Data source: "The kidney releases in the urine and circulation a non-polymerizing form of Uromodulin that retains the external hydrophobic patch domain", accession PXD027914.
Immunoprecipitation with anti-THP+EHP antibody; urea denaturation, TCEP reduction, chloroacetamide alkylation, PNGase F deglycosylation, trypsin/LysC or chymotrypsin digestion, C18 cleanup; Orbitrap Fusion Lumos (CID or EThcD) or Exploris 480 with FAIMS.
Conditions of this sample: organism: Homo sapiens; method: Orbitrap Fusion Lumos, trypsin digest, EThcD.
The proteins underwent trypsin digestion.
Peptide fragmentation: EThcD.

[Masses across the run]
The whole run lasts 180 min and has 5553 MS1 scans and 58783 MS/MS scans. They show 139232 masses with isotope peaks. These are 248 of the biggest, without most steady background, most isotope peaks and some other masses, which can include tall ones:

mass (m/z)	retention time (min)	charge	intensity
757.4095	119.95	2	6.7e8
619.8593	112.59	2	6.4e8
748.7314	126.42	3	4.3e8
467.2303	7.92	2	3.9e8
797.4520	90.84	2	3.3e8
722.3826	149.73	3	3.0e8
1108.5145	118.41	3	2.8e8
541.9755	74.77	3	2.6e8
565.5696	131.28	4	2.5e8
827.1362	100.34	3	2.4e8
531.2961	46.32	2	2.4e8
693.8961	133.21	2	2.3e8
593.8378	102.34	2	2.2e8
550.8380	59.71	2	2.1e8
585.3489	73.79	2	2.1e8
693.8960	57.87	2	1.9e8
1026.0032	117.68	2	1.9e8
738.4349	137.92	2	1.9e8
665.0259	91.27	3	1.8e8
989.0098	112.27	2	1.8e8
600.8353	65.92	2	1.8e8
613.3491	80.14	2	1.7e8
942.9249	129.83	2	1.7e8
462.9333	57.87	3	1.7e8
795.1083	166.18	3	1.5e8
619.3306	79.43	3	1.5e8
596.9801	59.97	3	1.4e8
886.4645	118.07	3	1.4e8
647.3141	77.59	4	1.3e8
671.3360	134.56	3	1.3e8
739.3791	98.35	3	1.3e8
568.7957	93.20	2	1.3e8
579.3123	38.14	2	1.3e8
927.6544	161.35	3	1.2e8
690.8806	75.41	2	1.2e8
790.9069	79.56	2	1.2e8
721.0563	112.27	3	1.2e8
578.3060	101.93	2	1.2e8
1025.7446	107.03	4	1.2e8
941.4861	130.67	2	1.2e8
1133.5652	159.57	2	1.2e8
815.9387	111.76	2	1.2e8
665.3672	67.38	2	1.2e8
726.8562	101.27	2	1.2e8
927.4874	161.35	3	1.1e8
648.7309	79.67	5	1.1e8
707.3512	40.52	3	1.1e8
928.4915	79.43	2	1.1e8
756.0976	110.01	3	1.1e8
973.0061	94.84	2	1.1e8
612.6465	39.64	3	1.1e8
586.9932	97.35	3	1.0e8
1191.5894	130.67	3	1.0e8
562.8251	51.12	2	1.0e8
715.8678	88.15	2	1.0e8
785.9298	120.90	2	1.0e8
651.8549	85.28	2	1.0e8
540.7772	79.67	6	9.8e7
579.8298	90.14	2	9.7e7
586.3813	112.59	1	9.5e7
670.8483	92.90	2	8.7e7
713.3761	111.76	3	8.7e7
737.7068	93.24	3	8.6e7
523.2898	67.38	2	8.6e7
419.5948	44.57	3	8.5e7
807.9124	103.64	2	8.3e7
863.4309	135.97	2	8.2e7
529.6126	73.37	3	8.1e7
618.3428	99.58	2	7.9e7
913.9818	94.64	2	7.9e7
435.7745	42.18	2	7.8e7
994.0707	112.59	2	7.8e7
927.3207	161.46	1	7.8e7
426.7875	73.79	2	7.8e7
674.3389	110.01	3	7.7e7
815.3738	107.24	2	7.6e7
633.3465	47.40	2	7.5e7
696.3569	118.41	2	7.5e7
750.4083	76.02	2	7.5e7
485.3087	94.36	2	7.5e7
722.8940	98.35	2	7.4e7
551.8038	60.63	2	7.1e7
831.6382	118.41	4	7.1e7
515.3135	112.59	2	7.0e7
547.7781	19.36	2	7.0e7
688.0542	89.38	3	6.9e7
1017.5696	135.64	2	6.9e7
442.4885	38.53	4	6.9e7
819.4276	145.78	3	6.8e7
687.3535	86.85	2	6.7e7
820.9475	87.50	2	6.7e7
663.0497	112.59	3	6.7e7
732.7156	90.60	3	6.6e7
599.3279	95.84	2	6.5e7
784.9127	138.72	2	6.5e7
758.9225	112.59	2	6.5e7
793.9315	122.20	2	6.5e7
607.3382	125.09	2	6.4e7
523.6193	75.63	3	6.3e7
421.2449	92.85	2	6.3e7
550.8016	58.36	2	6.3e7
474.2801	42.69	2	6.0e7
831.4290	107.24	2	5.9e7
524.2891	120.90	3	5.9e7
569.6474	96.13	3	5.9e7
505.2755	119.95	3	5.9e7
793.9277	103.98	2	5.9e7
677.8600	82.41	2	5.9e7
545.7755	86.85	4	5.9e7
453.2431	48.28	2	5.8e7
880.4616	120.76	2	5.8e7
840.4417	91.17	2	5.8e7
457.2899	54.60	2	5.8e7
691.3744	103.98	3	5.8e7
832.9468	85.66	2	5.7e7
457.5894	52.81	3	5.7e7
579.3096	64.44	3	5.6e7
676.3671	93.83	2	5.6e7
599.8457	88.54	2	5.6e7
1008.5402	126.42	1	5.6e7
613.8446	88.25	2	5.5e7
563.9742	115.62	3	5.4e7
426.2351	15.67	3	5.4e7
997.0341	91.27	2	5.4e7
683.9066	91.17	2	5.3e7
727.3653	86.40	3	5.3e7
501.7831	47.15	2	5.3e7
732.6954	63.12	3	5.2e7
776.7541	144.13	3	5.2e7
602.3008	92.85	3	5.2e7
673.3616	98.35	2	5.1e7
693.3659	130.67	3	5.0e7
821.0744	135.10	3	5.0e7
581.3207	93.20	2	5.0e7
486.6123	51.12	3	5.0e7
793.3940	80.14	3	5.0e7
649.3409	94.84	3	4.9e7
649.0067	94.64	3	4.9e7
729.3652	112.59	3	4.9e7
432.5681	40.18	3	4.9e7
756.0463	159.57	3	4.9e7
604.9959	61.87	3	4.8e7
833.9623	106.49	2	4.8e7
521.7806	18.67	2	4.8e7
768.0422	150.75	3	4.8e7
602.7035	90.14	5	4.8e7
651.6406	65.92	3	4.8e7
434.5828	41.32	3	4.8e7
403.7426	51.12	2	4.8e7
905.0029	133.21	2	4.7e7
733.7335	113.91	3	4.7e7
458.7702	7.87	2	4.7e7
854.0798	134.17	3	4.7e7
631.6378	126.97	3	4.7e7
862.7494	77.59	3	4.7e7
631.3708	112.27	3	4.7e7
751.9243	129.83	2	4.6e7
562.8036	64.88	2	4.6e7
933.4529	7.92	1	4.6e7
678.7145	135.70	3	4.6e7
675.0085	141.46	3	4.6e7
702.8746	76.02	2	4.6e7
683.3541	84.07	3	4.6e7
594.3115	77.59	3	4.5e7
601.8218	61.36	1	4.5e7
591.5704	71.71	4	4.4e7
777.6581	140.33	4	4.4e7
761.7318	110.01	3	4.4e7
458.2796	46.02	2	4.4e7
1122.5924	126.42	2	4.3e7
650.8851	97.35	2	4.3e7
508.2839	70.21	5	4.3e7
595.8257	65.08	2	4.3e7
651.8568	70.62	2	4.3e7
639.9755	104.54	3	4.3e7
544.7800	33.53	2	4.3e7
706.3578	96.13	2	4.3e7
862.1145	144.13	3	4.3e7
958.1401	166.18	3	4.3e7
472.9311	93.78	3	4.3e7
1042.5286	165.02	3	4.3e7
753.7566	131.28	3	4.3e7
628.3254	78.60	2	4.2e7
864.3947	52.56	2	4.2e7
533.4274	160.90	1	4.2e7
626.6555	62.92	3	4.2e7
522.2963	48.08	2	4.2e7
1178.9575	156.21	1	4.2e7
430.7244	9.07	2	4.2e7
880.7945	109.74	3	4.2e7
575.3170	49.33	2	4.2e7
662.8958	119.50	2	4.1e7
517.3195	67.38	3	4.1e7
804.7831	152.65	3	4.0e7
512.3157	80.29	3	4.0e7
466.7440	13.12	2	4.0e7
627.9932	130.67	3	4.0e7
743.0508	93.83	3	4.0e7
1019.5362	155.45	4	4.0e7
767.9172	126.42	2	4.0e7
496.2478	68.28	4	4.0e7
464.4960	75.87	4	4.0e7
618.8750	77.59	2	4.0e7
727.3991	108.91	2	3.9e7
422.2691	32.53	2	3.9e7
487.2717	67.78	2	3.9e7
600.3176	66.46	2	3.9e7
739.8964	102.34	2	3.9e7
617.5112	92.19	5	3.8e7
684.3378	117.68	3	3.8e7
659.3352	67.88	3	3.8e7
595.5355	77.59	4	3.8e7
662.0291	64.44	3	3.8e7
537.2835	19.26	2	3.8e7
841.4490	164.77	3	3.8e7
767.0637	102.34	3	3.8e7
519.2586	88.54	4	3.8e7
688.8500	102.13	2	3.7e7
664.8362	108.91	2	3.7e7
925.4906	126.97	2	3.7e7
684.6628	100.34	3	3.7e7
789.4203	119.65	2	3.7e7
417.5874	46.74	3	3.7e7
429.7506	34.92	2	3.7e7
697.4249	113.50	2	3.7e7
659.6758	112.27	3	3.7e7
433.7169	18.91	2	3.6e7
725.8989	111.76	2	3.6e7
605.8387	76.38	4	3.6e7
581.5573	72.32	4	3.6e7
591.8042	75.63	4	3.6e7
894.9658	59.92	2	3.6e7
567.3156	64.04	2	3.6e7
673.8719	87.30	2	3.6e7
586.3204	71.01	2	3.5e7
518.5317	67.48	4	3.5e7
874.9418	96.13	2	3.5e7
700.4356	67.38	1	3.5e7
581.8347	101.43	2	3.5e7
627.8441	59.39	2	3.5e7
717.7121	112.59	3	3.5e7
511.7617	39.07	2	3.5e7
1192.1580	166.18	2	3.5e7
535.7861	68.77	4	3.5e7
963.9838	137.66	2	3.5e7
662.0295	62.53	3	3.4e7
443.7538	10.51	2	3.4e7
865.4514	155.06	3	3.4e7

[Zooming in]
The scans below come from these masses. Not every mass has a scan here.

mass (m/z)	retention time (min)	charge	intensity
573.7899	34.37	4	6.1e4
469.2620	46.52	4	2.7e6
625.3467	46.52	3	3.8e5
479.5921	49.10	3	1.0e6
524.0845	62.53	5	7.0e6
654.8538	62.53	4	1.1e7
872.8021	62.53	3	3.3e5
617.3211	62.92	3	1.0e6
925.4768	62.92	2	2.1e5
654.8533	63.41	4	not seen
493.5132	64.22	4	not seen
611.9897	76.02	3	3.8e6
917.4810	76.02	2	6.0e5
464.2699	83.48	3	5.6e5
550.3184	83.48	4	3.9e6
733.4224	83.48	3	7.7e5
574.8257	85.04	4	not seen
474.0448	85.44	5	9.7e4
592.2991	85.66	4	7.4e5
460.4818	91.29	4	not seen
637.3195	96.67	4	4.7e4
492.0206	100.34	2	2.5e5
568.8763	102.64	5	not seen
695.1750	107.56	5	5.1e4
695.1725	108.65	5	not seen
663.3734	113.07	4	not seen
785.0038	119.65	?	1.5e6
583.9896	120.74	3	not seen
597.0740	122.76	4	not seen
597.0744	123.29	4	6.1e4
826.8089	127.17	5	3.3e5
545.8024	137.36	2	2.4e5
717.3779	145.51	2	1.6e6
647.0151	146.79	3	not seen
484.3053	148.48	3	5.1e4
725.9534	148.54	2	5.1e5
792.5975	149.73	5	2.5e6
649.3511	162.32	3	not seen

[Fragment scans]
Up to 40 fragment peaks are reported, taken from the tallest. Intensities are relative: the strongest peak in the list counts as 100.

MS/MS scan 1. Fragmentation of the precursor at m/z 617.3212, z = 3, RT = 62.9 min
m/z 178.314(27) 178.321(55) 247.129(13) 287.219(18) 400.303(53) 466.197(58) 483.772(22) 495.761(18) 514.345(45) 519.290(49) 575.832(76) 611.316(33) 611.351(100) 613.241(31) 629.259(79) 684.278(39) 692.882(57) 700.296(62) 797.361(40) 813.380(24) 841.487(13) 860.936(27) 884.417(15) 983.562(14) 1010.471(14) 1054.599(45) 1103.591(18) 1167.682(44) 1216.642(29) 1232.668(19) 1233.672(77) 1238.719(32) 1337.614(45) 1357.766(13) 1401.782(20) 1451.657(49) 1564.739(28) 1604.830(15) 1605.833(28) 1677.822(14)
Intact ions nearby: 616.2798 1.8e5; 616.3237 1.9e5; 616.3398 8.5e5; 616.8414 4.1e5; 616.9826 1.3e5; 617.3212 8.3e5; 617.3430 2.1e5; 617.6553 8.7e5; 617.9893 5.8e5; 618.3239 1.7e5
Suggested sequence: RIINEPTAAALAYGM(+15.99)DK
Assignment confidence: secure, 99%
Labelled peaks: {"z2+H": 247.129, "c2": 287.219, "c3": 400.303, "y4": 466.197, "b9 2+": 483.772, "c4": 514.345, "b10 2+": 519.290, "b11 2+": 575.832, "precursor-H2O 3+": 611.316, "b12 2+": 611.351, "z5": 613.241, "y5": 629.259, "z6": 684.278, "b13 2+": 692.882, "y6": 700.296, "z7": 797.361, "y7": 813.380, "c7": 841.487, "c16 2+": 860.936, "y8": 884.417, "c9": 983.562, "z10": 1010.471, "c10": 1054.599, "c11": 1167.682, "c12": 1238.719, "z13": 1337.614, "c13": 1401.782, "z14": 1451.657, "z15": 1564.739, "c15-H": 1604.830, "c15": 1605.833, "z16": 1677.822}

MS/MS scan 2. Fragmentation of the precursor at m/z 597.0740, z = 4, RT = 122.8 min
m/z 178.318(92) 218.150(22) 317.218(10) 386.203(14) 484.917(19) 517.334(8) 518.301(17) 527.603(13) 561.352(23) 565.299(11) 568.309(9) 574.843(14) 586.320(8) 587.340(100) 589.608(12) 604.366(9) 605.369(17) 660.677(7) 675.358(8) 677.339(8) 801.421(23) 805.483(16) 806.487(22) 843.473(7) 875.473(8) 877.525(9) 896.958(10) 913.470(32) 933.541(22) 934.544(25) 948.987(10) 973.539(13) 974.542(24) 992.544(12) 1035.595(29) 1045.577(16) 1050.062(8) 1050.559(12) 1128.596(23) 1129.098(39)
Suggested sequence: RGGDLGEVRPGQMVGAIDAVIFK
Assignment confidence: probable, 90%
Labelled peaks: {"b14 3+": 484.917, "b16 3+": 527.603, "z5": 561.352, "b17 3+": 565.299, "b13 2+": 677.339, "c8": 801.421, "y7": 805.483, "c18 2+": 913.470, "y9": 933.541, "y9 isotope": 934.544, "c19 2+": 948.987, "z19 2+": 992.544, "z20 2+": 1050.062, "z20 2+ isotope": 1050.559, "c22 2+": 1128.596, "c22 2+ isotope": 1129.098}

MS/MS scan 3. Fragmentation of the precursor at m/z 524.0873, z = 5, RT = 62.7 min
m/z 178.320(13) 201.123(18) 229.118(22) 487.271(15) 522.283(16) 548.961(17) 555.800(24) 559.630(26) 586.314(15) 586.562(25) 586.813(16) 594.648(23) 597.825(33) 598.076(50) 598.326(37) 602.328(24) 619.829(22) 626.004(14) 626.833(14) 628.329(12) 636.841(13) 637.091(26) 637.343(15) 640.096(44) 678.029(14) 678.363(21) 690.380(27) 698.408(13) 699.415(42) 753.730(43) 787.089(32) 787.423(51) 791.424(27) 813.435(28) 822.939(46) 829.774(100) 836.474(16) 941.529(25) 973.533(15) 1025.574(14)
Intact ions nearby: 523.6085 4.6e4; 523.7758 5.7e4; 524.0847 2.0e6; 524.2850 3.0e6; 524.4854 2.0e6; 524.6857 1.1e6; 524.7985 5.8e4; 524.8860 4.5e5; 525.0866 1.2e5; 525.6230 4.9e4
Suggested sequence: LDLEPIDKQVPNAGHHHLLVDQK
Assignment confidence: probable, 90%
Labelled peaks: {"a2": 201.123, "b2": 229.118, "z8 2+": 487.271, "y14 3+": 522.283, "c15 3+": 548.961, "z9 2+": 555.800, "z15 3+": 559.630, "c16 3+": 594.648, "z16 3+": 602.328, "z11 2+": 619.829, "c18 3+": 678.029, "z18 3+": 678.363, "c12 2+": 690.380, "c6": 698.408, "z6": 699.415, "z20 3+": 753.730, "c21 3+": 787.089, "c21 3+ isotope": 787.423, "z21 3+": 791.424, "c7": 813.435, "c15 2+": 822.939, "c22 3+": 829.774, "z7": 836.474, "c8": 941.529, "z8": 973.533}

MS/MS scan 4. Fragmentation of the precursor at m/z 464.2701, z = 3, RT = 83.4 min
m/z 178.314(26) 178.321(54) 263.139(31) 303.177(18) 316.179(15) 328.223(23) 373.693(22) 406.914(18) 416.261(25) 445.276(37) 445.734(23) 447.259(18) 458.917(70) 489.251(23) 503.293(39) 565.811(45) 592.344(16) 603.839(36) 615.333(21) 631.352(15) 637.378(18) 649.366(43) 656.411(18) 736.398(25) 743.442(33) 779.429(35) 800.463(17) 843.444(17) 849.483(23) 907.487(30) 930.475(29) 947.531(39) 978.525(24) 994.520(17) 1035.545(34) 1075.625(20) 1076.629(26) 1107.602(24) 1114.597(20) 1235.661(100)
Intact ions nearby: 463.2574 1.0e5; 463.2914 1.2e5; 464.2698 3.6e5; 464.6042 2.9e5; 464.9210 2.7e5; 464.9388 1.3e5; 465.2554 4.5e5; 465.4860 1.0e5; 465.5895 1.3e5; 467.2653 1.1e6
Suggested sequence: LADKFGTLEGVIK
Assignment confidence: secure, 99%
Labelled peaks: {"c4": 445.276, "c5": 592.344, "y11 2+": 603.839, "c6": 649.366, "z7": 743.442, "z8": 800.463, "z9": 947.531, "z10": 1075.625, "z10+H": 1076.629}
Probably mixed in: YVLASLDQSLQR, 3+, precursor 464.92. Ions: b2 263.139, y2 303.177, y3 416.261, b4 447.259, y4 503.293, y5 631.352

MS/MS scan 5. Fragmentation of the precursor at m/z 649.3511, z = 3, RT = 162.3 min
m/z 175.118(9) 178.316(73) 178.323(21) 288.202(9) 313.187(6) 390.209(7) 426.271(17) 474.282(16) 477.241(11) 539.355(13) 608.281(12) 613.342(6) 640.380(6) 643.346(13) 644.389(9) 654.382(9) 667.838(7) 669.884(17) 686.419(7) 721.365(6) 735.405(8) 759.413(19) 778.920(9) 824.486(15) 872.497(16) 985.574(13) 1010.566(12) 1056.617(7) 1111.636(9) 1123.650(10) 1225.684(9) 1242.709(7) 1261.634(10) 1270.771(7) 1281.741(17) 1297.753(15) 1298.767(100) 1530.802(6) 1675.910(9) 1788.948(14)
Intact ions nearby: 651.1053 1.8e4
Suggested sequence: SLAQLVGGIESGILMSTNR
Assignment confidence: secure, 99%
Labelled peaks: {"y1": 175.118, "y3": 390.209, "y4": 477.241, "y5": 608.281, "precursor-H2O 3+": 643.346, "y13 2+": 667.838, "c7": 686.419, "y6": 721.365, "c10": 985.574, "b13": 1225.684, "c13": 1242.709, "z12": 1261.634, "z15": 1530.802, "c18": 1788.948}
Probably mixed in: GLAALIDGLWLR, 2+, precursor 649.39. Ions: y2 288.202, b4 313.187, b5 426.271, y3 474.282, b6 539.355, y5 644.389, b7 654.382, y6 759.413, b9 824.486, y7 872.497, b10 1010.566, y9 1056.617, b11 1123.650

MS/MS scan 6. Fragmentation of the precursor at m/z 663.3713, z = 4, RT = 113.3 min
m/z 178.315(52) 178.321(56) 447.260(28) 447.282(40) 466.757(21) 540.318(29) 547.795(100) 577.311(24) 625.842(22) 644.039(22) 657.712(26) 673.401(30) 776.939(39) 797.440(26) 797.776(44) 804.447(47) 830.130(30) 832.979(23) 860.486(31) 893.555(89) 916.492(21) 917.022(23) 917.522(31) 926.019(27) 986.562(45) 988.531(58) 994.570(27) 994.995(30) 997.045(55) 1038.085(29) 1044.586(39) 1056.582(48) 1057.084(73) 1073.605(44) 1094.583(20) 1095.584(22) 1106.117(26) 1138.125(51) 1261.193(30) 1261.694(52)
Suggested sequence: FLYVYVNKAPNKPLAPLEAEFVK
Assignment confidence: secure, 99%
Labelled peaks: {"y8 2+": 466.757, "c4": 540.318, "z5": 577.311, "y14 2+": 776.939, "y21 3+": 797.440, "y21 3+ isotope": 797.776, "z15 2+": 804.447, "c14 2+": 832.979, "c7": 916.492, "c16 2+": 917.022, "c16 2+ isotope": 917.522, "z9+H": 988.531, "c18 2+": 1038.085, "c8": 1044.586, "z19 2+": 1056.582, "z19 2+ isotope": 1057.084, "c19 2+": 1073.605, "z20 2+": 1106.117, "c20 2+": 1138.125, "c22 2+": 1261.193, "c22 2+ isotope": 1261.694}

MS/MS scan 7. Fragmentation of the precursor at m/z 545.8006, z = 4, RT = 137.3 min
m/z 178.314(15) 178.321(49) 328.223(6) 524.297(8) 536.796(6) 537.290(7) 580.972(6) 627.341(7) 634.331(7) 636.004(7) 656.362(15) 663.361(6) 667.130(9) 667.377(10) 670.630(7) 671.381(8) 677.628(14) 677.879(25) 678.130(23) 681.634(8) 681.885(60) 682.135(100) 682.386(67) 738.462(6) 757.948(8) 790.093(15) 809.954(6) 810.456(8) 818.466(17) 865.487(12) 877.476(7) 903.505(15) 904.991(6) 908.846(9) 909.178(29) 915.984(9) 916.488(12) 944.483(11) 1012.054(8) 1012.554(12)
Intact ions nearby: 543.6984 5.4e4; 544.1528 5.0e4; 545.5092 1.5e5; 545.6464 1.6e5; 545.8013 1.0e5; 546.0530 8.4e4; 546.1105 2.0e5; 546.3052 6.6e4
Suggested sequence: unknown

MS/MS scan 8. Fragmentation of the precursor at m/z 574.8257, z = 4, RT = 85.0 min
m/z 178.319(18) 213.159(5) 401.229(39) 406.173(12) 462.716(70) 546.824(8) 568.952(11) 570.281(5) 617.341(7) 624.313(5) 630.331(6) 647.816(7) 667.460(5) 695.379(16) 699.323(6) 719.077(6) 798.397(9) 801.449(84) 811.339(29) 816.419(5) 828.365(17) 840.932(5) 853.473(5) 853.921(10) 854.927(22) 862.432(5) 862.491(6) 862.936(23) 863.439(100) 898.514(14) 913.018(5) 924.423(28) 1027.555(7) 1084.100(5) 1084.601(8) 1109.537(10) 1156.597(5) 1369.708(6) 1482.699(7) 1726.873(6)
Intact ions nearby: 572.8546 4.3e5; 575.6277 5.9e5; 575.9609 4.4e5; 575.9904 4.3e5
Suggested sequence: IVLARPLVTSGLGDWQTEGRK
Assignment confidence: probable, 90%
Labelled peaks: {"b2": 213.159, "c6": 667.460, "y19 3+": 695.379, "c16 2+": 862.491, "y16-H2O 2+": 863.439, "c17 2+": 913.018, "c20 2+": 1084.100, "c20 2+ isotope": 1084.601, "y16-NH3": 1726.873}

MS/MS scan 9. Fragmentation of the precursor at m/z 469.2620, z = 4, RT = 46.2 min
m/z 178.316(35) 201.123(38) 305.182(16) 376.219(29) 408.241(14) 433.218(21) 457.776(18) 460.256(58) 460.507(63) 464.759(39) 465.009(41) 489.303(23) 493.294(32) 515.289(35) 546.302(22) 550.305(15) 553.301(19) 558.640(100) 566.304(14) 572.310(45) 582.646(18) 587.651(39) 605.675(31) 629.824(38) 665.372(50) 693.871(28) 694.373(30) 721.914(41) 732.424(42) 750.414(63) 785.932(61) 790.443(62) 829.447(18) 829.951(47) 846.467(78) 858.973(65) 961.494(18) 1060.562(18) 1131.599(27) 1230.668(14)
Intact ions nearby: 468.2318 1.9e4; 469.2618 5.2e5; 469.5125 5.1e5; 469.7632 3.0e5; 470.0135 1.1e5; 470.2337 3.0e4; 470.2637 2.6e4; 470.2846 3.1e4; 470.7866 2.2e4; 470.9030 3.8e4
Suggested sequence: LSSALKDNDVAVVLHHR
Assignment confidence: secure, 99%
Labelled peaks: {"b2": 201.123, "c3": 305.182, "c4": 376.219, "z7 2+": 408.241, "z3": 433.218, "z8 2+": 457.776, "precursor-H2O 4+": 464.759, "precursor-NH3 4+": 465.009, "c5": 489.303, "z9 2+": 515.289, "z4": 546.302, "z15 3+": 553.301, "y15 3+": 558.640, "c11 2+": 566.304, "z10 2+": 572.310, "y16 3+": 587.651, "z11 2+": 629.824, "c13 2+": 665.372, "z12 2+": 693.871, "z12 2+ isotope": 694.373, "c14 2+": 721.914, "c7": 732.424, "z13 2+": 750.414, "z14 2+": 785.932, "c15 2+": 790.443, "b8": 829.447, "c8": 846.467, "c16 2+": 858.973, "c9": 961.494, "c10": 1060.562, "c11": 1131.599, "c12": 1230.668}

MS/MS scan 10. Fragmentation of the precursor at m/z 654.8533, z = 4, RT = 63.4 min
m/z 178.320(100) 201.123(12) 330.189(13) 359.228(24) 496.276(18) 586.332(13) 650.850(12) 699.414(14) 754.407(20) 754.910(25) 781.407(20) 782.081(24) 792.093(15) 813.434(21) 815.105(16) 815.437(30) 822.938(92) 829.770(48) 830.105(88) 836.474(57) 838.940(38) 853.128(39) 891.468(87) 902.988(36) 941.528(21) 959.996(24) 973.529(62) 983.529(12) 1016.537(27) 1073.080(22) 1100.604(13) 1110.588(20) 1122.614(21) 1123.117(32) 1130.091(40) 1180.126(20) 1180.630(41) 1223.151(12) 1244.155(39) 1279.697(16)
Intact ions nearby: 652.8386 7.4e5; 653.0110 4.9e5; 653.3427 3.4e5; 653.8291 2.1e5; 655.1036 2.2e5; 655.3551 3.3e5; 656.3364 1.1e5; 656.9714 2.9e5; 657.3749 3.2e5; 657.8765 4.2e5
Same neutral mass as scan 3, at another charge. Shared peaks include that scan's c7, c8, c15 2+, c22 3+, z6, z7 and z8.
Suggested sequence: LDLEPIDKQVPNAGHHHLLVDQK
Assignment confidence: secure, 99%
Labelled peaks: {"a2": 201.123, "c3": 359.228, "z5": 586.332, "z6": 699.414, "c14 2+": 754.407, "c14 2+ isotope": 754.910, "b21 3+": 781.407, "c7": 813.434, "c15 2+": 822.938, "c22 3+": 829.770, "c22 3+ isotope": 830.105, "z7": 836.474, "z15 2+": 838.940, "c16 2+": 891.468, "z16 2+": 902.988, "c8": 941.528, "c17 2+": 959.996, "z8": 973.529, "c18 2+": 1016.537, "c19 2+": 1073.080, "z9": 1110.588, "c20 2+": 1122.614, "c20 2+ isotope": 1123.117, "z20 2+": 1130.091, "c21 2+": 1180.126, "c21 2+ isotope": 1180.630, "c22 2+": 1244.155}

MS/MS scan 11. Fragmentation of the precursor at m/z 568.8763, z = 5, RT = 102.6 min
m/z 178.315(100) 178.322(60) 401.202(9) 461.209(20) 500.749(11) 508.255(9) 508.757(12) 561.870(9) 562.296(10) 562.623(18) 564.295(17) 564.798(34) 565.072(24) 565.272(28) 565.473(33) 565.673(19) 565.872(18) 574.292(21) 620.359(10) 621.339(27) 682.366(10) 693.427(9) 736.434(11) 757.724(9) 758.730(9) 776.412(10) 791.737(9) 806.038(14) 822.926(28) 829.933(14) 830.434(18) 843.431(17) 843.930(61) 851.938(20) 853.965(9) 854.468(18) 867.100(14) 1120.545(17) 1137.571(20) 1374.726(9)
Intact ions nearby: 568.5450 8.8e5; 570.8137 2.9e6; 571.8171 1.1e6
Suggested sequence: no confident match

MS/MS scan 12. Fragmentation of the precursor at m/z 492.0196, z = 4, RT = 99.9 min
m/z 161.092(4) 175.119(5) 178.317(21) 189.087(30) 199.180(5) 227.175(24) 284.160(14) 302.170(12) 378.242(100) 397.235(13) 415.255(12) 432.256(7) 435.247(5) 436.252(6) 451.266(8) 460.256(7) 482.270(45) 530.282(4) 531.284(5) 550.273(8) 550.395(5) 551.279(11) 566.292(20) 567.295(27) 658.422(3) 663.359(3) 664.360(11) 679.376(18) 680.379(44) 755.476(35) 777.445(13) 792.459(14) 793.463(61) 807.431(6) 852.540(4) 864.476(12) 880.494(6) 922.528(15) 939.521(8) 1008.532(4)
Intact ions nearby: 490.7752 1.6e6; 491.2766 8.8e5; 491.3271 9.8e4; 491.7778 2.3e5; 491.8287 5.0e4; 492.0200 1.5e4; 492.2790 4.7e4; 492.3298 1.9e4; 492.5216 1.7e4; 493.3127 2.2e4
Suggested sequence: unknown

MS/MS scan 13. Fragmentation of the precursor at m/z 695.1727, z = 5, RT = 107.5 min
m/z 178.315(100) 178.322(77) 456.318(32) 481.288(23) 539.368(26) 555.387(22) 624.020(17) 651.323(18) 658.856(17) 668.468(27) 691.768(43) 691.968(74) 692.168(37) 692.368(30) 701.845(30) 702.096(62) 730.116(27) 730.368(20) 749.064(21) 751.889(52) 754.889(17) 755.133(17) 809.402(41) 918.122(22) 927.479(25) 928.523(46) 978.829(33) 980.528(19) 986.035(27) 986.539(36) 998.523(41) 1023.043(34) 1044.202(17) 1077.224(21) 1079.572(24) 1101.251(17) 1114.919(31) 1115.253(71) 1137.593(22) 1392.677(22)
Suggested sequence: NIVHGINHAEITADDKIVSAASC(+57.02)TTNAIVPVLK
Assignment confidence: probable, 90%
Labelled peaks: {"y4": 456.318, "c4": 481.288, "z5": 539.368, "y5": 555.387, "c12 2+": 658.856, "y6": 668.468, "precursor-NH3 5+": 691.768, "precursor-NH3 5+ isotope": 691.968, "precursor-NH3 5+ 2nd isotope": 692.168, "precursor-NH3 5+ 3rd isotope": 692.368, "c14 2+": 751.889, "c15 2+": 809.402, "z18 2+": 928.523, "c28 3+": 978.829, "z19 2+": 986.035, "z19 2+ isotope": 986.539, "c19 2+": 1023.043, "c30 3+": 1044.202, "c31 3+": 1077.224, "c32 3+": 1114.919, "c32 3+ isotope": 1115.253, "y22 2+": 1137.593}

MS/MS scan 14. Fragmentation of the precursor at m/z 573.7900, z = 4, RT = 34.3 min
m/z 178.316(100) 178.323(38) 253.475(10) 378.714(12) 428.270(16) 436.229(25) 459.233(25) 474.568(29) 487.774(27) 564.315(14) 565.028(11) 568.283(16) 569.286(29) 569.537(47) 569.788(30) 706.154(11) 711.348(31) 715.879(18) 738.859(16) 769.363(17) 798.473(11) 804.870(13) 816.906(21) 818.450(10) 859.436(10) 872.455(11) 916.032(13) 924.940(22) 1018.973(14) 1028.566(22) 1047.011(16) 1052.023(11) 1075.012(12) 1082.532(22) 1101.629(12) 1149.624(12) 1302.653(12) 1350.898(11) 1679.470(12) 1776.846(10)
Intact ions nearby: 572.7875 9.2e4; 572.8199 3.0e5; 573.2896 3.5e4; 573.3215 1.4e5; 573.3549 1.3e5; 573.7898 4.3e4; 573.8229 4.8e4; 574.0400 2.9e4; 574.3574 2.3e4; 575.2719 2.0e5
Suggested sequence: KIEGQLSDPTSEKSDQPAYAK
Assignment confidence: uncertain, 55%
Labelled peaks: {"b7 2+": 378.714, "z4": 436.229, "y13 3+": 474.568, "precursor-H2O 4+": 569.286, "precursor-NH3 4+": 569.537, "b11-H2O 2+": 569.788, "y13 2+": 711.348, "c13 2+": 715.879, "c15 2+": 816.906, "z17 2+": 924.940, "y20 2+": 1082.532, "c12": 1302.653}

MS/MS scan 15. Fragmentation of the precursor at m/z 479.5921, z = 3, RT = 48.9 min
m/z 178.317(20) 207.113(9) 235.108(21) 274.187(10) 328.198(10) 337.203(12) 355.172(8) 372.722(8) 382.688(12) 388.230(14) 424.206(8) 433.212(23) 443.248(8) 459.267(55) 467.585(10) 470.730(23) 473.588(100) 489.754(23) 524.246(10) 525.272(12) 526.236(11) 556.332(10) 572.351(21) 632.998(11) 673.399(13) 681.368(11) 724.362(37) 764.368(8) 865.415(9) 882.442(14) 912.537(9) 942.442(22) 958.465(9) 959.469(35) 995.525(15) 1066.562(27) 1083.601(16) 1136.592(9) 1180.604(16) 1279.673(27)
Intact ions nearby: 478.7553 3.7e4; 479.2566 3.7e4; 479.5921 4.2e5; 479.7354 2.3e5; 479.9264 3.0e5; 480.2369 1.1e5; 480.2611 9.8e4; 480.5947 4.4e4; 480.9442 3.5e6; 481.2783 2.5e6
Suggested sequence: EAHNGLAATLANVR
Assignment confidence: secure, 99%
Labelled peaks: {"y2": 274.187, "y6-H2O 2+": 328.198, "y6 2+": 337.203, "c3": 355.172, "y7 2+": 372.722, "b8 2+": 382.688, "y3": 388.230, "b9-H2O 2+": 424.206, "b9 2+": 433.212, "z4": 443.248, "y4": 459.267, "precursor-H2O 3+": 473.588, "b10 2+": 489.754, "b11 2+": 525.272, "c5": 526.236, "z5": 556.332, "y5": 572.351, "y6": 673.399, "b8": 764.368, "b9": 865.415, "c9": 882.442, "z9": 912.537, "c10": 995.525, "c11": 1066.562, "z11": 1083.601, "c12": 1180.604, "c13": 1279.673}

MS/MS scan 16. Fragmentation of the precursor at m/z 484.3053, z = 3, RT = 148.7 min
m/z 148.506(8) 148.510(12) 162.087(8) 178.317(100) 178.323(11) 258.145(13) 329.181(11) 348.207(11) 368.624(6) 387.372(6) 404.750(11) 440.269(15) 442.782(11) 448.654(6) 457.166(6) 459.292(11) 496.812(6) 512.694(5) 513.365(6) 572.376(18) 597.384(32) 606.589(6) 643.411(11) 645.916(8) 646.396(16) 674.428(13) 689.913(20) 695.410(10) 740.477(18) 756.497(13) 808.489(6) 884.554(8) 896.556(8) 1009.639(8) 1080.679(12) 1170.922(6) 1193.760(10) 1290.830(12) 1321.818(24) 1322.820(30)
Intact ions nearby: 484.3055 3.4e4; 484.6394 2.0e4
Suggested sequence: SGLPLVQLAIALQK
Assignment confidence: secure, 99%
Labelled peaks: {"c2": 162.087, "b3": 258.145, "y8 2+": 442.782, "y4": 459.292, "y5": 572.376, "y11 2+": 597.384, "y6": 643.411, "z12 2+": 645.916, "z13 2+": 674.428, "b7": 695.410, "z7": 740.477, "y7": 756.497, "b8": 808.489, "y8": 884.554, "c9": 896.556, "c10": 1009.639, "c11": 1080.679, "y11": 1193.760, "z12": 1290.830, "c13": 1321.818, "c13 isotope": 1322.820}

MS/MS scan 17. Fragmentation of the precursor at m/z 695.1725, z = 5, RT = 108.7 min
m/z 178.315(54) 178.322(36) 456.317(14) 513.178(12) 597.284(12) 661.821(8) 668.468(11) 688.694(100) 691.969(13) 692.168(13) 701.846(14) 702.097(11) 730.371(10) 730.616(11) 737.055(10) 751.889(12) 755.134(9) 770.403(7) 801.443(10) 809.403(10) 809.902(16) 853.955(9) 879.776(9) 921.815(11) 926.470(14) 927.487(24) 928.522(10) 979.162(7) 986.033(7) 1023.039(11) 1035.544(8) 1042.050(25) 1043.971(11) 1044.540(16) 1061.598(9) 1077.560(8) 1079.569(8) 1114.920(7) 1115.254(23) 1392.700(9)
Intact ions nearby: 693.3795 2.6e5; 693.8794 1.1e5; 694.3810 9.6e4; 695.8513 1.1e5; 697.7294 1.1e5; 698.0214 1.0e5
The same precursor as scan 13. Recurring here: that scan's c14 2+, c15 2+, c19 2+, c32 3+, y4, y6, z18 2+ and z19 2+.
Suggested sequence: NIVHGINHAEITADDKIVSAASC(+57.02)TTNAIVPVLK
Assignment confidence: uncertain, 60%
Labelled peaks: {"y4": 456.317, "y6": 668.468, "c14 2+": 751.889, "c15 2+": 809.403, "c15 2+ isotope": 809.902, "z18 2+": 928.522, "z19 2+": 986.033, "c19 2+": 1023.039, "c32 3+": 1114.920, "c32 3+ isotope": 1115.254}

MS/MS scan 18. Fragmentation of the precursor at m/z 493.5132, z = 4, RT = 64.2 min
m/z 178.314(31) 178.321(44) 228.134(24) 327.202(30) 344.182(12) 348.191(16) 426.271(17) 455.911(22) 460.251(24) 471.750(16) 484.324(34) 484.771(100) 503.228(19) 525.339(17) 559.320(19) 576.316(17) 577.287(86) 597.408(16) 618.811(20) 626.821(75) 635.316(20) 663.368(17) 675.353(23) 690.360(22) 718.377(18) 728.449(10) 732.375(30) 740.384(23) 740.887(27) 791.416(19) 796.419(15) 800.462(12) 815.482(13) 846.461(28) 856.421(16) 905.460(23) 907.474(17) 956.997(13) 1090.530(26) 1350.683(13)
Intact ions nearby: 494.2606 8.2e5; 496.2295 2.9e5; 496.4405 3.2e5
Suggested sequence: LYSHEEGGTLTELRLPR
Assignment confidence: probable, 90%
Labelled peaks: {"z4": 525.339, "z12 2+": 663.368, "z14 2+": 796.419, "c16 2+": 907.474}

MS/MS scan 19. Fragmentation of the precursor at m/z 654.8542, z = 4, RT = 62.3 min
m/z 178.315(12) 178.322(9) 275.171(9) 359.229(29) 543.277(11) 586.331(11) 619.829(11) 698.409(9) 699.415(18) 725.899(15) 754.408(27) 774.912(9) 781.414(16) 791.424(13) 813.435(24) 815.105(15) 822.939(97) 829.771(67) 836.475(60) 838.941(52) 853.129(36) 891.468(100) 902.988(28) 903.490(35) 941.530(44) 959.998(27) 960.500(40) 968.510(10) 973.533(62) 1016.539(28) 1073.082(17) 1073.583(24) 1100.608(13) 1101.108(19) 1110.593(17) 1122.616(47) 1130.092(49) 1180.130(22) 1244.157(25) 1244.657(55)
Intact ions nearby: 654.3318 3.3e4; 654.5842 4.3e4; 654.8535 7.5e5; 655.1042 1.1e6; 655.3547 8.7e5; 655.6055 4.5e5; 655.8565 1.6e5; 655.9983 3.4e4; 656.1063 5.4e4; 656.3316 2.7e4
The same precursor as scan 10. The peaks in common include that scan's z5, z6, z7, z8, z9, z15 2+, z16 2+ and z20 2+.
Suggested sequence: LDLEPIDKQVPNAGHHHLLVDQK
Assignment confidence: secure, 99%
Labelled peaks: {"y2": 275.171, "c3": 359.229, "z5": 586.331, "z11 2+": 619.829, "c6": 698.409, "z6": 699.415, "c13 2+": 725.899, "c14 2+": 754.408, "z14 2+": 774.912, "b21 3+": 781.414, "z21 3+": 791.424, "c7": 813.435, "c15 2+": 822.939, "c22 3+": 829.771, "z7": 836.475, "z15 2+": 838.941, "c16 2+": 891.468, "z16 2+": 902.988, "z16 2+ isotope": 903.490, "c8": 941.530, "c17 2+": 959.998, "z17 2+": 960.500, "y17 2+": 968.510, "z8": 973.533, "c18 2+": 1016.539, "c19 2+": 1073.082, "y19 2+": 1073.583, "z9": 1110.593, "c20 2+": 1122.616, "z20 2+": 1130.092, "c21 2+": 1180.130, "c22 2+": 1244.157, "c22 2+ isotope": 1244.657}

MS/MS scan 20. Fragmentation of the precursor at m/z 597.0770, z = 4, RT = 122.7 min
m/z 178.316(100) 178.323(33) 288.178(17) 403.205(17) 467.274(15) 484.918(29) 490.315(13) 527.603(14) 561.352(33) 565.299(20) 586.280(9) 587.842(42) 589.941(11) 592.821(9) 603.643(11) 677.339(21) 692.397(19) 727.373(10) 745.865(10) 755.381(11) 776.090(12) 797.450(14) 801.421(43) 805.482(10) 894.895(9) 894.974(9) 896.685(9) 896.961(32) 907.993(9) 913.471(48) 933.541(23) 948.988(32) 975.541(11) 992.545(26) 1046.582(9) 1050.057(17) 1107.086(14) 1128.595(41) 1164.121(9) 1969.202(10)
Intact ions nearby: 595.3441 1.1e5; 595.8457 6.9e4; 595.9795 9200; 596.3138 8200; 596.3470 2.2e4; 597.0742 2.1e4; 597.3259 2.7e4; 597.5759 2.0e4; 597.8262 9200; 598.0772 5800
The same precursor as scan 2 and at about the same time. Shared peaks include that scan's c18 2+, c19 2+, c22 2+, y7, y9, z5, z19 2+ and z20 2+.
Suggested sequence: RGGDLGEVRPGQMVGAIDAVIFK
Assignment confidence: probable, 90%
Labelled peaks: {"c3": 288.178, "c4": 403.205, "y9 2+": 467.274, "b14 3+": 484.918, "z4": 490.315, "b16 3+": 527.603, "z5": 561.352, "b17 3+": 565.299, "precursor-NH3 4+": 592.821, "b18 3+": 603.643, "b13 2+": 677.339, "y6": 692.397, "b15 2+": 755.381, "c8": 801.421, "y7": 805.482, "c18 2+": 913.471, "y9": 933.541, "c19 2+": 948.988, "z19 2+": 992.545, "z20 2+": 1050.057, "z22 2+": 1107.086, "c22 2+": 1128.595}

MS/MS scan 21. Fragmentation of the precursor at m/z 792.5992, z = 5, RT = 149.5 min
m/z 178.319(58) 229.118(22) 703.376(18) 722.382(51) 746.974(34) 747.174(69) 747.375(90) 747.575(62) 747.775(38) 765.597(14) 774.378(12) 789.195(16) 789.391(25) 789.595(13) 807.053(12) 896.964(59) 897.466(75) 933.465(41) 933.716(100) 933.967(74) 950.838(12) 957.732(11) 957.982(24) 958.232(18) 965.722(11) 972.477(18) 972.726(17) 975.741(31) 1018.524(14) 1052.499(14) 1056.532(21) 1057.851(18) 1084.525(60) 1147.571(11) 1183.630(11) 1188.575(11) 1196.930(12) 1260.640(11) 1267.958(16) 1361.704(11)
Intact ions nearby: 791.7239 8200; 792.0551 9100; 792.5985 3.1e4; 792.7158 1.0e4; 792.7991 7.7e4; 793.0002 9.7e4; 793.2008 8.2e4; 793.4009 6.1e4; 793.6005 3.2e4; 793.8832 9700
Suggested sequence: DLPNDIYVAIEIPANHAPIKYEIDKDSDC(+57.02)LFVDR
Assignment confidence: probable, 90%
Labelled peaks: {"b2": 229.118, "y32 5+": 746.974, "y32 5+ isotope": 747.174, "y32 5+ 2nd isotope": 747.375, "y32 5+ 3rd isotope": 747.575, "y19 3+": 774.378, "precursor-NH3 5+": 789.195, "precursor-NH3 5+ isotope": 789.391, "precursor-NH3 5+ 2nd isotope": 789.595, "z20 3+": 807.053, "c16 2+": 896.964, "c16 2+ isotope": 897.466, "c25 3+": 950.838, "c9": 1018.524, "c28 3+": 1056.532, "z18 2+": 1084.525, "c30 3+": 1147.571, "c11": 1260.640, "c33 3+": 1267.958, "c24 2+": 1361.704}

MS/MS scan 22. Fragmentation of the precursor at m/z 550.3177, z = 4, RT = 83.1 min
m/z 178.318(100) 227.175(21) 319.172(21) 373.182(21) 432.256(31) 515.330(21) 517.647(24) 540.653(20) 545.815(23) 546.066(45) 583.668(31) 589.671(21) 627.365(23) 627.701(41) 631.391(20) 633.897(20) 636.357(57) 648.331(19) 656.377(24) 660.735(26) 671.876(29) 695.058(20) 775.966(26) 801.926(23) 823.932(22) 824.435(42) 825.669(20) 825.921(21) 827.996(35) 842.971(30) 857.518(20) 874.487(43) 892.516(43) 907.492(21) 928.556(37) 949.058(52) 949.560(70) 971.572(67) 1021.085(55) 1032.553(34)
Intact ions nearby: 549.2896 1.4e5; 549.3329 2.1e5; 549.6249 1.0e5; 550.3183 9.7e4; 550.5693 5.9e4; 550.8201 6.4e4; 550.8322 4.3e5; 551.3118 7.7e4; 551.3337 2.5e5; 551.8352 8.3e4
Suggested sequence: VRIETLQAKPLSITSELSGR
Assignment confidence: secure, 99%
Labelled peaks: {"y3": 319.172, "y4": 432.256, "c4": 515.330, "b14 3+": 517.647, "precursor-H2O 4+": 545.815, "precursor-NH3 4+": 546.066, "b16 3+": 589.671, "b17 3+": 627.365, "b17 3+ isotope": 627.701, "c11 2+": 633.897, "z12 2+": 636.357, "y6": 648.331, "b18 3+": 656.377, "z13 2+": 671.876, "z19 3+": 695.058, "b14 2+": 775.966, "c15 2+": 827.996, "z16 2+": 842.971, "c7": 857.518, "c16 2+": 892.516, "z17 2+": 907.492, "c8": 928.556, "c17 2+": 949.058, "c17 2+ isotope": 949.560, "c19 2+": 1021.085}

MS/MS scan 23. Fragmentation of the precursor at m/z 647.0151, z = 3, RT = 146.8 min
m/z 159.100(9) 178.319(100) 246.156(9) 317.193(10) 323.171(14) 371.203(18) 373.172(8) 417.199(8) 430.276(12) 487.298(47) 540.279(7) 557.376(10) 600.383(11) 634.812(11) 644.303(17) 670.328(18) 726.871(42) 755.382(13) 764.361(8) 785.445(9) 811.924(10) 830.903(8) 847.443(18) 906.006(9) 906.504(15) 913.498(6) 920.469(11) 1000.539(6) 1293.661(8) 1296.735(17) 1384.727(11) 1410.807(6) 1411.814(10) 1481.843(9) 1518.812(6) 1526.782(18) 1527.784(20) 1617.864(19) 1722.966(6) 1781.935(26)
Suggested sequence: TGFAYSNAITLEALGLAAR
Assignment confidence: probable, 90%
Labelled peaks: {"z1": 159.100, "y2": 246.156, "y3": 317.193, "c3": 323.171, "y4": 430.276, "y5": 487.298, "y6": 600.383, "c6": 644.303, "z8+H": 785.445, "z13": 1296.735, "c15": 1526.782, "c15 isotope": 1527.784, "z16": 1617.864, "c18": 1781.935}

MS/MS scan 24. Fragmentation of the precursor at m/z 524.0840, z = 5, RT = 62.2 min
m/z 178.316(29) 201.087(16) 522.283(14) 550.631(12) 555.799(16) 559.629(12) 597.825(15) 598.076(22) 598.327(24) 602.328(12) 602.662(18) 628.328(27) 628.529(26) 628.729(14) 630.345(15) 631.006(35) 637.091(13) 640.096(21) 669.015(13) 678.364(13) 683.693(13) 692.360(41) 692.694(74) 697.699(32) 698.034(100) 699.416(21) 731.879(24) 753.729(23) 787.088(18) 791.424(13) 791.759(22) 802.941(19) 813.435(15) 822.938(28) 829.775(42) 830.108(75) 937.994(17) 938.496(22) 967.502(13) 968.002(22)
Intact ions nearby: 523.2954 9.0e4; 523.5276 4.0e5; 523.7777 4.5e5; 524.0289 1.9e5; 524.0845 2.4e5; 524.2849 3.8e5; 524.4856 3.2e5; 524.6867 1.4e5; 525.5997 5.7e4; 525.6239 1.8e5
The same neutral mass as scan 10, at another charge. Shared peaks include that scan's c7, c15 2+, c22 3+ and z6.
Suggested sequence: LDLEPIDKQVPNAGHHHLLVDQK
Assignment confidence: secure, 99%
Labelled peaks: {"y14 3+": 522.283, "z9 2+": 555.799, "z15 3+": 559.629, "z16 3+": 602.328, "z16 3+ isotope": 602.662, "z18 3+": 678.364, "z6": 699.416, "z20 3+": 753.729, "c21 3+": 787.088, "z21 3+": 791.424, "z21 3+ isotope": 791.759, "c7": 813.435, "c15 2+": 822.938, "c22 3+": 829.775, "c22 3+ isotope": 830.108}

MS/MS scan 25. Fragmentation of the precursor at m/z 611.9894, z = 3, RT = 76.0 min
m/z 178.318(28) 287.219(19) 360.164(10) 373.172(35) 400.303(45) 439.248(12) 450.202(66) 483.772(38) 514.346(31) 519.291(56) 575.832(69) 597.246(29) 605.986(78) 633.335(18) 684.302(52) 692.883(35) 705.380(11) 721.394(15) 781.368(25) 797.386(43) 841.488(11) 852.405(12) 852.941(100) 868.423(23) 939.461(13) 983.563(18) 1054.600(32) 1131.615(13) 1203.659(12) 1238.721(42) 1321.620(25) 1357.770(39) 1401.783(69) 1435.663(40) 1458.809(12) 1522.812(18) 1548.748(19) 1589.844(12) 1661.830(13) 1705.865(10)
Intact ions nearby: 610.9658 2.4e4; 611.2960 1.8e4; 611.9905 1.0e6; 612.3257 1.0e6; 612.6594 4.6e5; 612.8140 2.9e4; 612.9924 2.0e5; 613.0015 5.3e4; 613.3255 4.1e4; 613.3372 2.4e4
Relative to scan 1, the neutral mass is about 16.00 Da lighter. Shared peaks include that scan's c2, c3, c4, c7, c9, c10, c12 and c13. Moved by the same mass, divided by the ion's charge: scan 1's c15 to 1589.844, c16 2+ to 852.941, y4 to 450.202, y6 to 684.302, y7 to 797.386.
Suggested sequence: RIINEPTAAALAYGMDK
Assignment confidence: secure, 99%
Labelled peaks: {"c2": 287.219, "c3": 400.303, "b8-H2O 2+": 439.248, "y4": 450.202, "b9 2+": 483.772, "c4": 514.346, "b10 2+": 519.291, "b11 2+": 575.832, "z5": 597.246, "precursor-H2O 3+": 605.986, "y6": 684.302, "b13 2+": 692.883, "b14 2+": 721.394, "z7": 781.368, "y7": 797.386, "c7": 841.488, "z8": 852.405, "c16 2+": 852.941, "y8": 868.423, "y9": 939.461, "c9": 983.563, "c10": 1054.600, "c12": 1238.721, "z13": 1321.620, "c13": 1401.783, "z14": 1435.663, "c14": 1458.809, "z15": 1548.748, "c15": 1589.844, "z16": 1661.830}

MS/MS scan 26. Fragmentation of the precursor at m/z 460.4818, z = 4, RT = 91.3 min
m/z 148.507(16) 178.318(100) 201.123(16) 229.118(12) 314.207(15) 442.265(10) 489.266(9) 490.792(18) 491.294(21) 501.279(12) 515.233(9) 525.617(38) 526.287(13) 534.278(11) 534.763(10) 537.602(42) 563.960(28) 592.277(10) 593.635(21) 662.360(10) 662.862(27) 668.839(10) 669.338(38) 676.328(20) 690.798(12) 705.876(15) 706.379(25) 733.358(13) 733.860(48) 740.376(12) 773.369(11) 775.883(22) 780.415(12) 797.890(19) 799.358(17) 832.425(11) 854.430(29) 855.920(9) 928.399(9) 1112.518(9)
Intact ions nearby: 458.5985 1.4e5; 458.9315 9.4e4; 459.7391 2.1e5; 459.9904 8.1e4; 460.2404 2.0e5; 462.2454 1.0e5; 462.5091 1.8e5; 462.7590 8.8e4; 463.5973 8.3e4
Suggested sequence: DIDKALDAAHAAADAWGK
Assignment confidence: probable, 90%
Labelled peaks: {"a2": 201.123, "b2": 229.118, "c4": 489.266, "c10 2+": 534.278, "y11 2+": 534.763, "y16 3+": 537.602, "y12 2+": 592.277, "z14 2+": 676.328, "c15 2+": 733.860, "z15 2+": 740.376, "z8": 773.369, "z16 2+": 797.890, "z17 2+": 854.430}

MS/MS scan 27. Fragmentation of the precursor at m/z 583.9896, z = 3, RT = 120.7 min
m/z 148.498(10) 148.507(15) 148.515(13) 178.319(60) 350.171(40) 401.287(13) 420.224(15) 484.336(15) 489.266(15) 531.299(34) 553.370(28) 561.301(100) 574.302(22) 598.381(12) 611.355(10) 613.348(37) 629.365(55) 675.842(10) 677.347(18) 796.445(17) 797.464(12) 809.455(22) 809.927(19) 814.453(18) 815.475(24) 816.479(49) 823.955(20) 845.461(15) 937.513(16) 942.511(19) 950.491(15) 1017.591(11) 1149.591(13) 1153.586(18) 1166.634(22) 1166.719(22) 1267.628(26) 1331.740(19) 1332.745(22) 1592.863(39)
Suggested sequence: SAPFLIYQESNVIIR
Assignment confidence: secure, 99%
Labelled peaks: {"y3": 401.287, "c4": 420.224, "z4": 484.336, "y13 3+": 531.299, "y9 2+": 561.301, "z5": 598.381, "b6-H2O": 611.355, "b6": 629.365, "y13 2+": 796.445, "c7": 809.455, "z7": 814.453, "z14 2+": 823.955, "c8": 937.513, "z8": 942.511, "c10": 1153.586, "c11": 1267.628, "z11": 1331.740, "z11+H": 1332.745, "c14": 1592.863}

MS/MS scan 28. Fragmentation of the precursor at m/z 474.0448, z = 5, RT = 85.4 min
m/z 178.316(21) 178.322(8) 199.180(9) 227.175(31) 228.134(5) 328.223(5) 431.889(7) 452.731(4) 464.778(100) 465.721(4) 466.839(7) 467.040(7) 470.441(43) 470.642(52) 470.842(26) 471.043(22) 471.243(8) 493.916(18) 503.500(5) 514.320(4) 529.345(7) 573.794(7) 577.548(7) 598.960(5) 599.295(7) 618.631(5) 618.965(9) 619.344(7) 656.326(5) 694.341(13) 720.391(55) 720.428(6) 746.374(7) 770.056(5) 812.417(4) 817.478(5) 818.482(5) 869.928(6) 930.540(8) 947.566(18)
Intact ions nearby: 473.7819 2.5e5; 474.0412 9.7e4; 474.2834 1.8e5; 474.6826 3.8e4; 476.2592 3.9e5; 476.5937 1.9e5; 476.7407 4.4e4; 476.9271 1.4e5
Suggested sequence: ELLRDPYWPLHADDDLGGRK
Assignment confidence: secure, 99%
Labelled peaks: {"internal LGG": 228.134, "a3": 328.223, "y12 3+": 431.889, "z9 2+": 465.721, "precursor-H2O 5+": 470.441, "precursor-NH3 5+": 470.642, "precursor-NH3 5+ isotope": 470.842, "precursor-NH3 5+ 2nd isotope": 471.043, "precursor-NH3 5+ 3rd isotope": 471.243, "y13 3+": 493.916, "z5": 514.320, "c4": 529.345, "c15 3+": 618.631, "y16 3+": 618.965, "c16 3+": 656.326, "c18 3+": 694.341, "c13 2+": 812.417, "c14 2+": 869.928}

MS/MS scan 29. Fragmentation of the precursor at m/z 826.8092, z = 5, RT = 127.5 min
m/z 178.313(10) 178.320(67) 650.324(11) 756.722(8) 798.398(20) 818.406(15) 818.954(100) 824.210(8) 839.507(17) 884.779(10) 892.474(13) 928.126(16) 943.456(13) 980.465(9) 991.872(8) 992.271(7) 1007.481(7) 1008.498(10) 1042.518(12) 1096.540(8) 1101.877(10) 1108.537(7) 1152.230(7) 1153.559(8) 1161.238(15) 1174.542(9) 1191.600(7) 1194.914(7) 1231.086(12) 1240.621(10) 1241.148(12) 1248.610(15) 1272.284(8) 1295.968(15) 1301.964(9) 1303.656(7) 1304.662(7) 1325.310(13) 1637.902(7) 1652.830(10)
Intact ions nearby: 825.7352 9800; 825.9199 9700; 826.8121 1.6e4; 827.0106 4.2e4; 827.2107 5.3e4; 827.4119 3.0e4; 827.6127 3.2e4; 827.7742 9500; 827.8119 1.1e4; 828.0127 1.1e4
Suggested sequence: ASAAQFGEPLSNIRPNLDRPNDDREEITQAMQAFTAR
Assignment confidence: probable, 90%
Labelled peaks: {"c7": 650.324, "z14 2+": 818.406, "c24 3+": 884.779, "c17 2+": 892.474, "z24 3+": 943.456, "z9": 1007.481, "c27 3+": 1008.498, "z10": 1108.537, "c31 3+": 1152.230, "z30 3+": 1161.238, "z20 2+": 1174.542, "c32 3+": 1194.914, "z21 2+": 1231.086, "c23 2+": 1248.610, "c13": 1303.656, "c13 isotope": 1304.662}

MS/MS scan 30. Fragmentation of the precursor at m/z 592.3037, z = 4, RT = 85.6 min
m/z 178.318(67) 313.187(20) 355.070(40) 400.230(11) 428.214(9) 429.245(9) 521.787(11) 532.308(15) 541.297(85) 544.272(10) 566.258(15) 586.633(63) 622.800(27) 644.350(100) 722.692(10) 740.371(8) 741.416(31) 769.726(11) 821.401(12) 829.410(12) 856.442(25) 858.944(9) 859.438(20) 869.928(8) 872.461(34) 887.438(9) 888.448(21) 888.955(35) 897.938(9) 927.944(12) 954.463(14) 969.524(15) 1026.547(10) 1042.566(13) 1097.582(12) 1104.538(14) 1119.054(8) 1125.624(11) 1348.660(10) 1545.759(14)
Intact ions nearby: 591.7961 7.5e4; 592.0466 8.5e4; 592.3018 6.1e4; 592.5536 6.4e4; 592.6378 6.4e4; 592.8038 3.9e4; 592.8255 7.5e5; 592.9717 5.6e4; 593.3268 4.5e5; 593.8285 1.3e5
Suggested sequence: ELLRDPYWPLHADDDLGGRK
Assignment confidence: probable, 90%
Labelled peaks: {"y4-NH3": 400.230, "y13 2+": 740.371, "c6": 741.416, "c14 2+": 869.928, "y16 2+": 927.944, "c19 2+": 1119.054}
Probably mixed in: AAGIDIPFPQR, 2+, precursor 592.82. Ions: b4 313.187, b5 428.214, b6 541.297, y5 644.350, y7 872.461, y9 1042.566

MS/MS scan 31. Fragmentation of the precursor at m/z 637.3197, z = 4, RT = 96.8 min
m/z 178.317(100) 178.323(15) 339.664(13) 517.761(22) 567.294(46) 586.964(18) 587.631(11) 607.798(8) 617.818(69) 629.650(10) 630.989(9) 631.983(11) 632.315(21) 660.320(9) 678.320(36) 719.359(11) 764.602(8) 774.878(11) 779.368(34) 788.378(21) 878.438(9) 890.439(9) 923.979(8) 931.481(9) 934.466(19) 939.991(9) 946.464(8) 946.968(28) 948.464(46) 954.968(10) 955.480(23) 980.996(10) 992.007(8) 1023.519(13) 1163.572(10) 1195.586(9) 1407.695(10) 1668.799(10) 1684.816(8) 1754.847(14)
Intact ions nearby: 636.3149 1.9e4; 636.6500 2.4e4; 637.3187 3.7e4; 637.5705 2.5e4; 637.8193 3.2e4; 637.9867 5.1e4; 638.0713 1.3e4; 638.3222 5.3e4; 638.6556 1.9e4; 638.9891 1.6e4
Suggested sequence: FGDDLHIHEVSVAQPLQGQGWGR
Assignment confidence: probable, 90%
Labelled peaks: {"b16 3+": 586.964, "b17 3+": 629.650, "y6": 660.320, "c13 2+": 719.359, "b14 2+": 774.878, "y7": 788.378, "y17 2+": 931.481, "c18 2+": 980.996, "z18 2+": 992.007, "z21 2+": 1163.572}

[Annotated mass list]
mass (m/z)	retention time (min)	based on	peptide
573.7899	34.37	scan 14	KIEGQLSDPTSEKSDQPAYAK (uncertain)
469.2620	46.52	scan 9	LSSALKDNDVAVVLHHR
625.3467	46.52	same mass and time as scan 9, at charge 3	LSSALKDNDVAVVLHHR
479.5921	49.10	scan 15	EAHNGLAATLANVR
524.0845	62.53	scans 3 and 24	LDLEPIDKQVPNAGHHHLLVDQK
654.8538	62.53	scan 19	LDLEPIDKQVPNAGHHHLLVDQK
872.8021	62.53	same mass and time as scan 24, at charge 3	LDLEPIDKQVPNAGHHHLLVDQK
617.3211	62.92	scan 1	RIINEPTAAALAYGM(+15.99)DK
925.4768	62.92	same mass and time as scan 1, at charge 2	RIINEPTAAALAYGM(+15.99)DK
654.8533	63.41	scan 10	LDLEPIDKQVPNAGHHHLLVDQK
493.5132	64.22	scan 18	LYSHEEGGTLTELRLPR
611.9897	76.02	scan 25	RIINEPTAAALAYGMDK
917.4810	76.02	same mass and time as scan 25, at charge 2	RIINEPTAAALAYGMDK
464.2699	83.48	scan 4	LADKFGTLEGVIK
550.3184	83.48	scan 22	VRIETLQAKPLSITSELSGR
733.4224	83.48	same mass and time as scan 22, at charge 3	VRIETLQAKPLSITSELSGR
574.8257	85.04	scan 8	IVLARPLVTSGLGDWQTEGRK
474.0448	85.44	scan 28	ELLRDPYWPLHADDDLGGRK
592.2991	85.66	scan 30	ELLRDPYWPLHADDDLGGRK
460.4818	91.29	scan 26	DIDKALDAAHAAADAWGK
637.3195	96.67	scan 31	FGDDLHIHEVSVAQPLQGQGWGR
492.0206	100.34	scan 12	not assigned
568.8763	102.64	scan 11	not assigned
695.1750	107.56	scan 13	NIVHGINHAEITADDKIVSAASC(+57.02)TTNAIVPVLK
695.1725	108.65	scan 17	NIVHGINHAEITADDKIVSAASC(+57.02)TTNAIVPVLK (uncertain)
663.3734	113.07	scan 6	FLYVYVNKAPNKPLAPLEAEFVK
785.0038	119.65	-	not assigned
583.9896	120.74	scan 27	SAPFLIYQESNVIIR
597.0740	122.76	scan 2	RGGDLGEVRPGQMVGAIDAVIFK
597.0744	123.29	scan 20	RGGDLGEVRPGQMVGAIDAVIFK
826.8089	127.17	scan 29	ASAAQFGEPLSNIRPNLDRPNDDREEITQAMQAFTAR
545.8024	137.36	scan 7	not assigned
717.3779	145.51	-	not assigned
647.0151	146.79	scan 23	TGFAYSNAITLEALGLAAR
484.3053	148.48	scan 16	SGLPLVQLAIALQK
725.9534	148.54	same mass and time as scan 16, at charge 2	SGLPLVQLAIALQK
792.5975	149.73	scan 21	DLPNDIYVAIEIPANHAPIKYEIDKDSDC(+57.02)LFVDR
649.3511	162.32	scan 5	SLAQLVGGIESGILMSTNR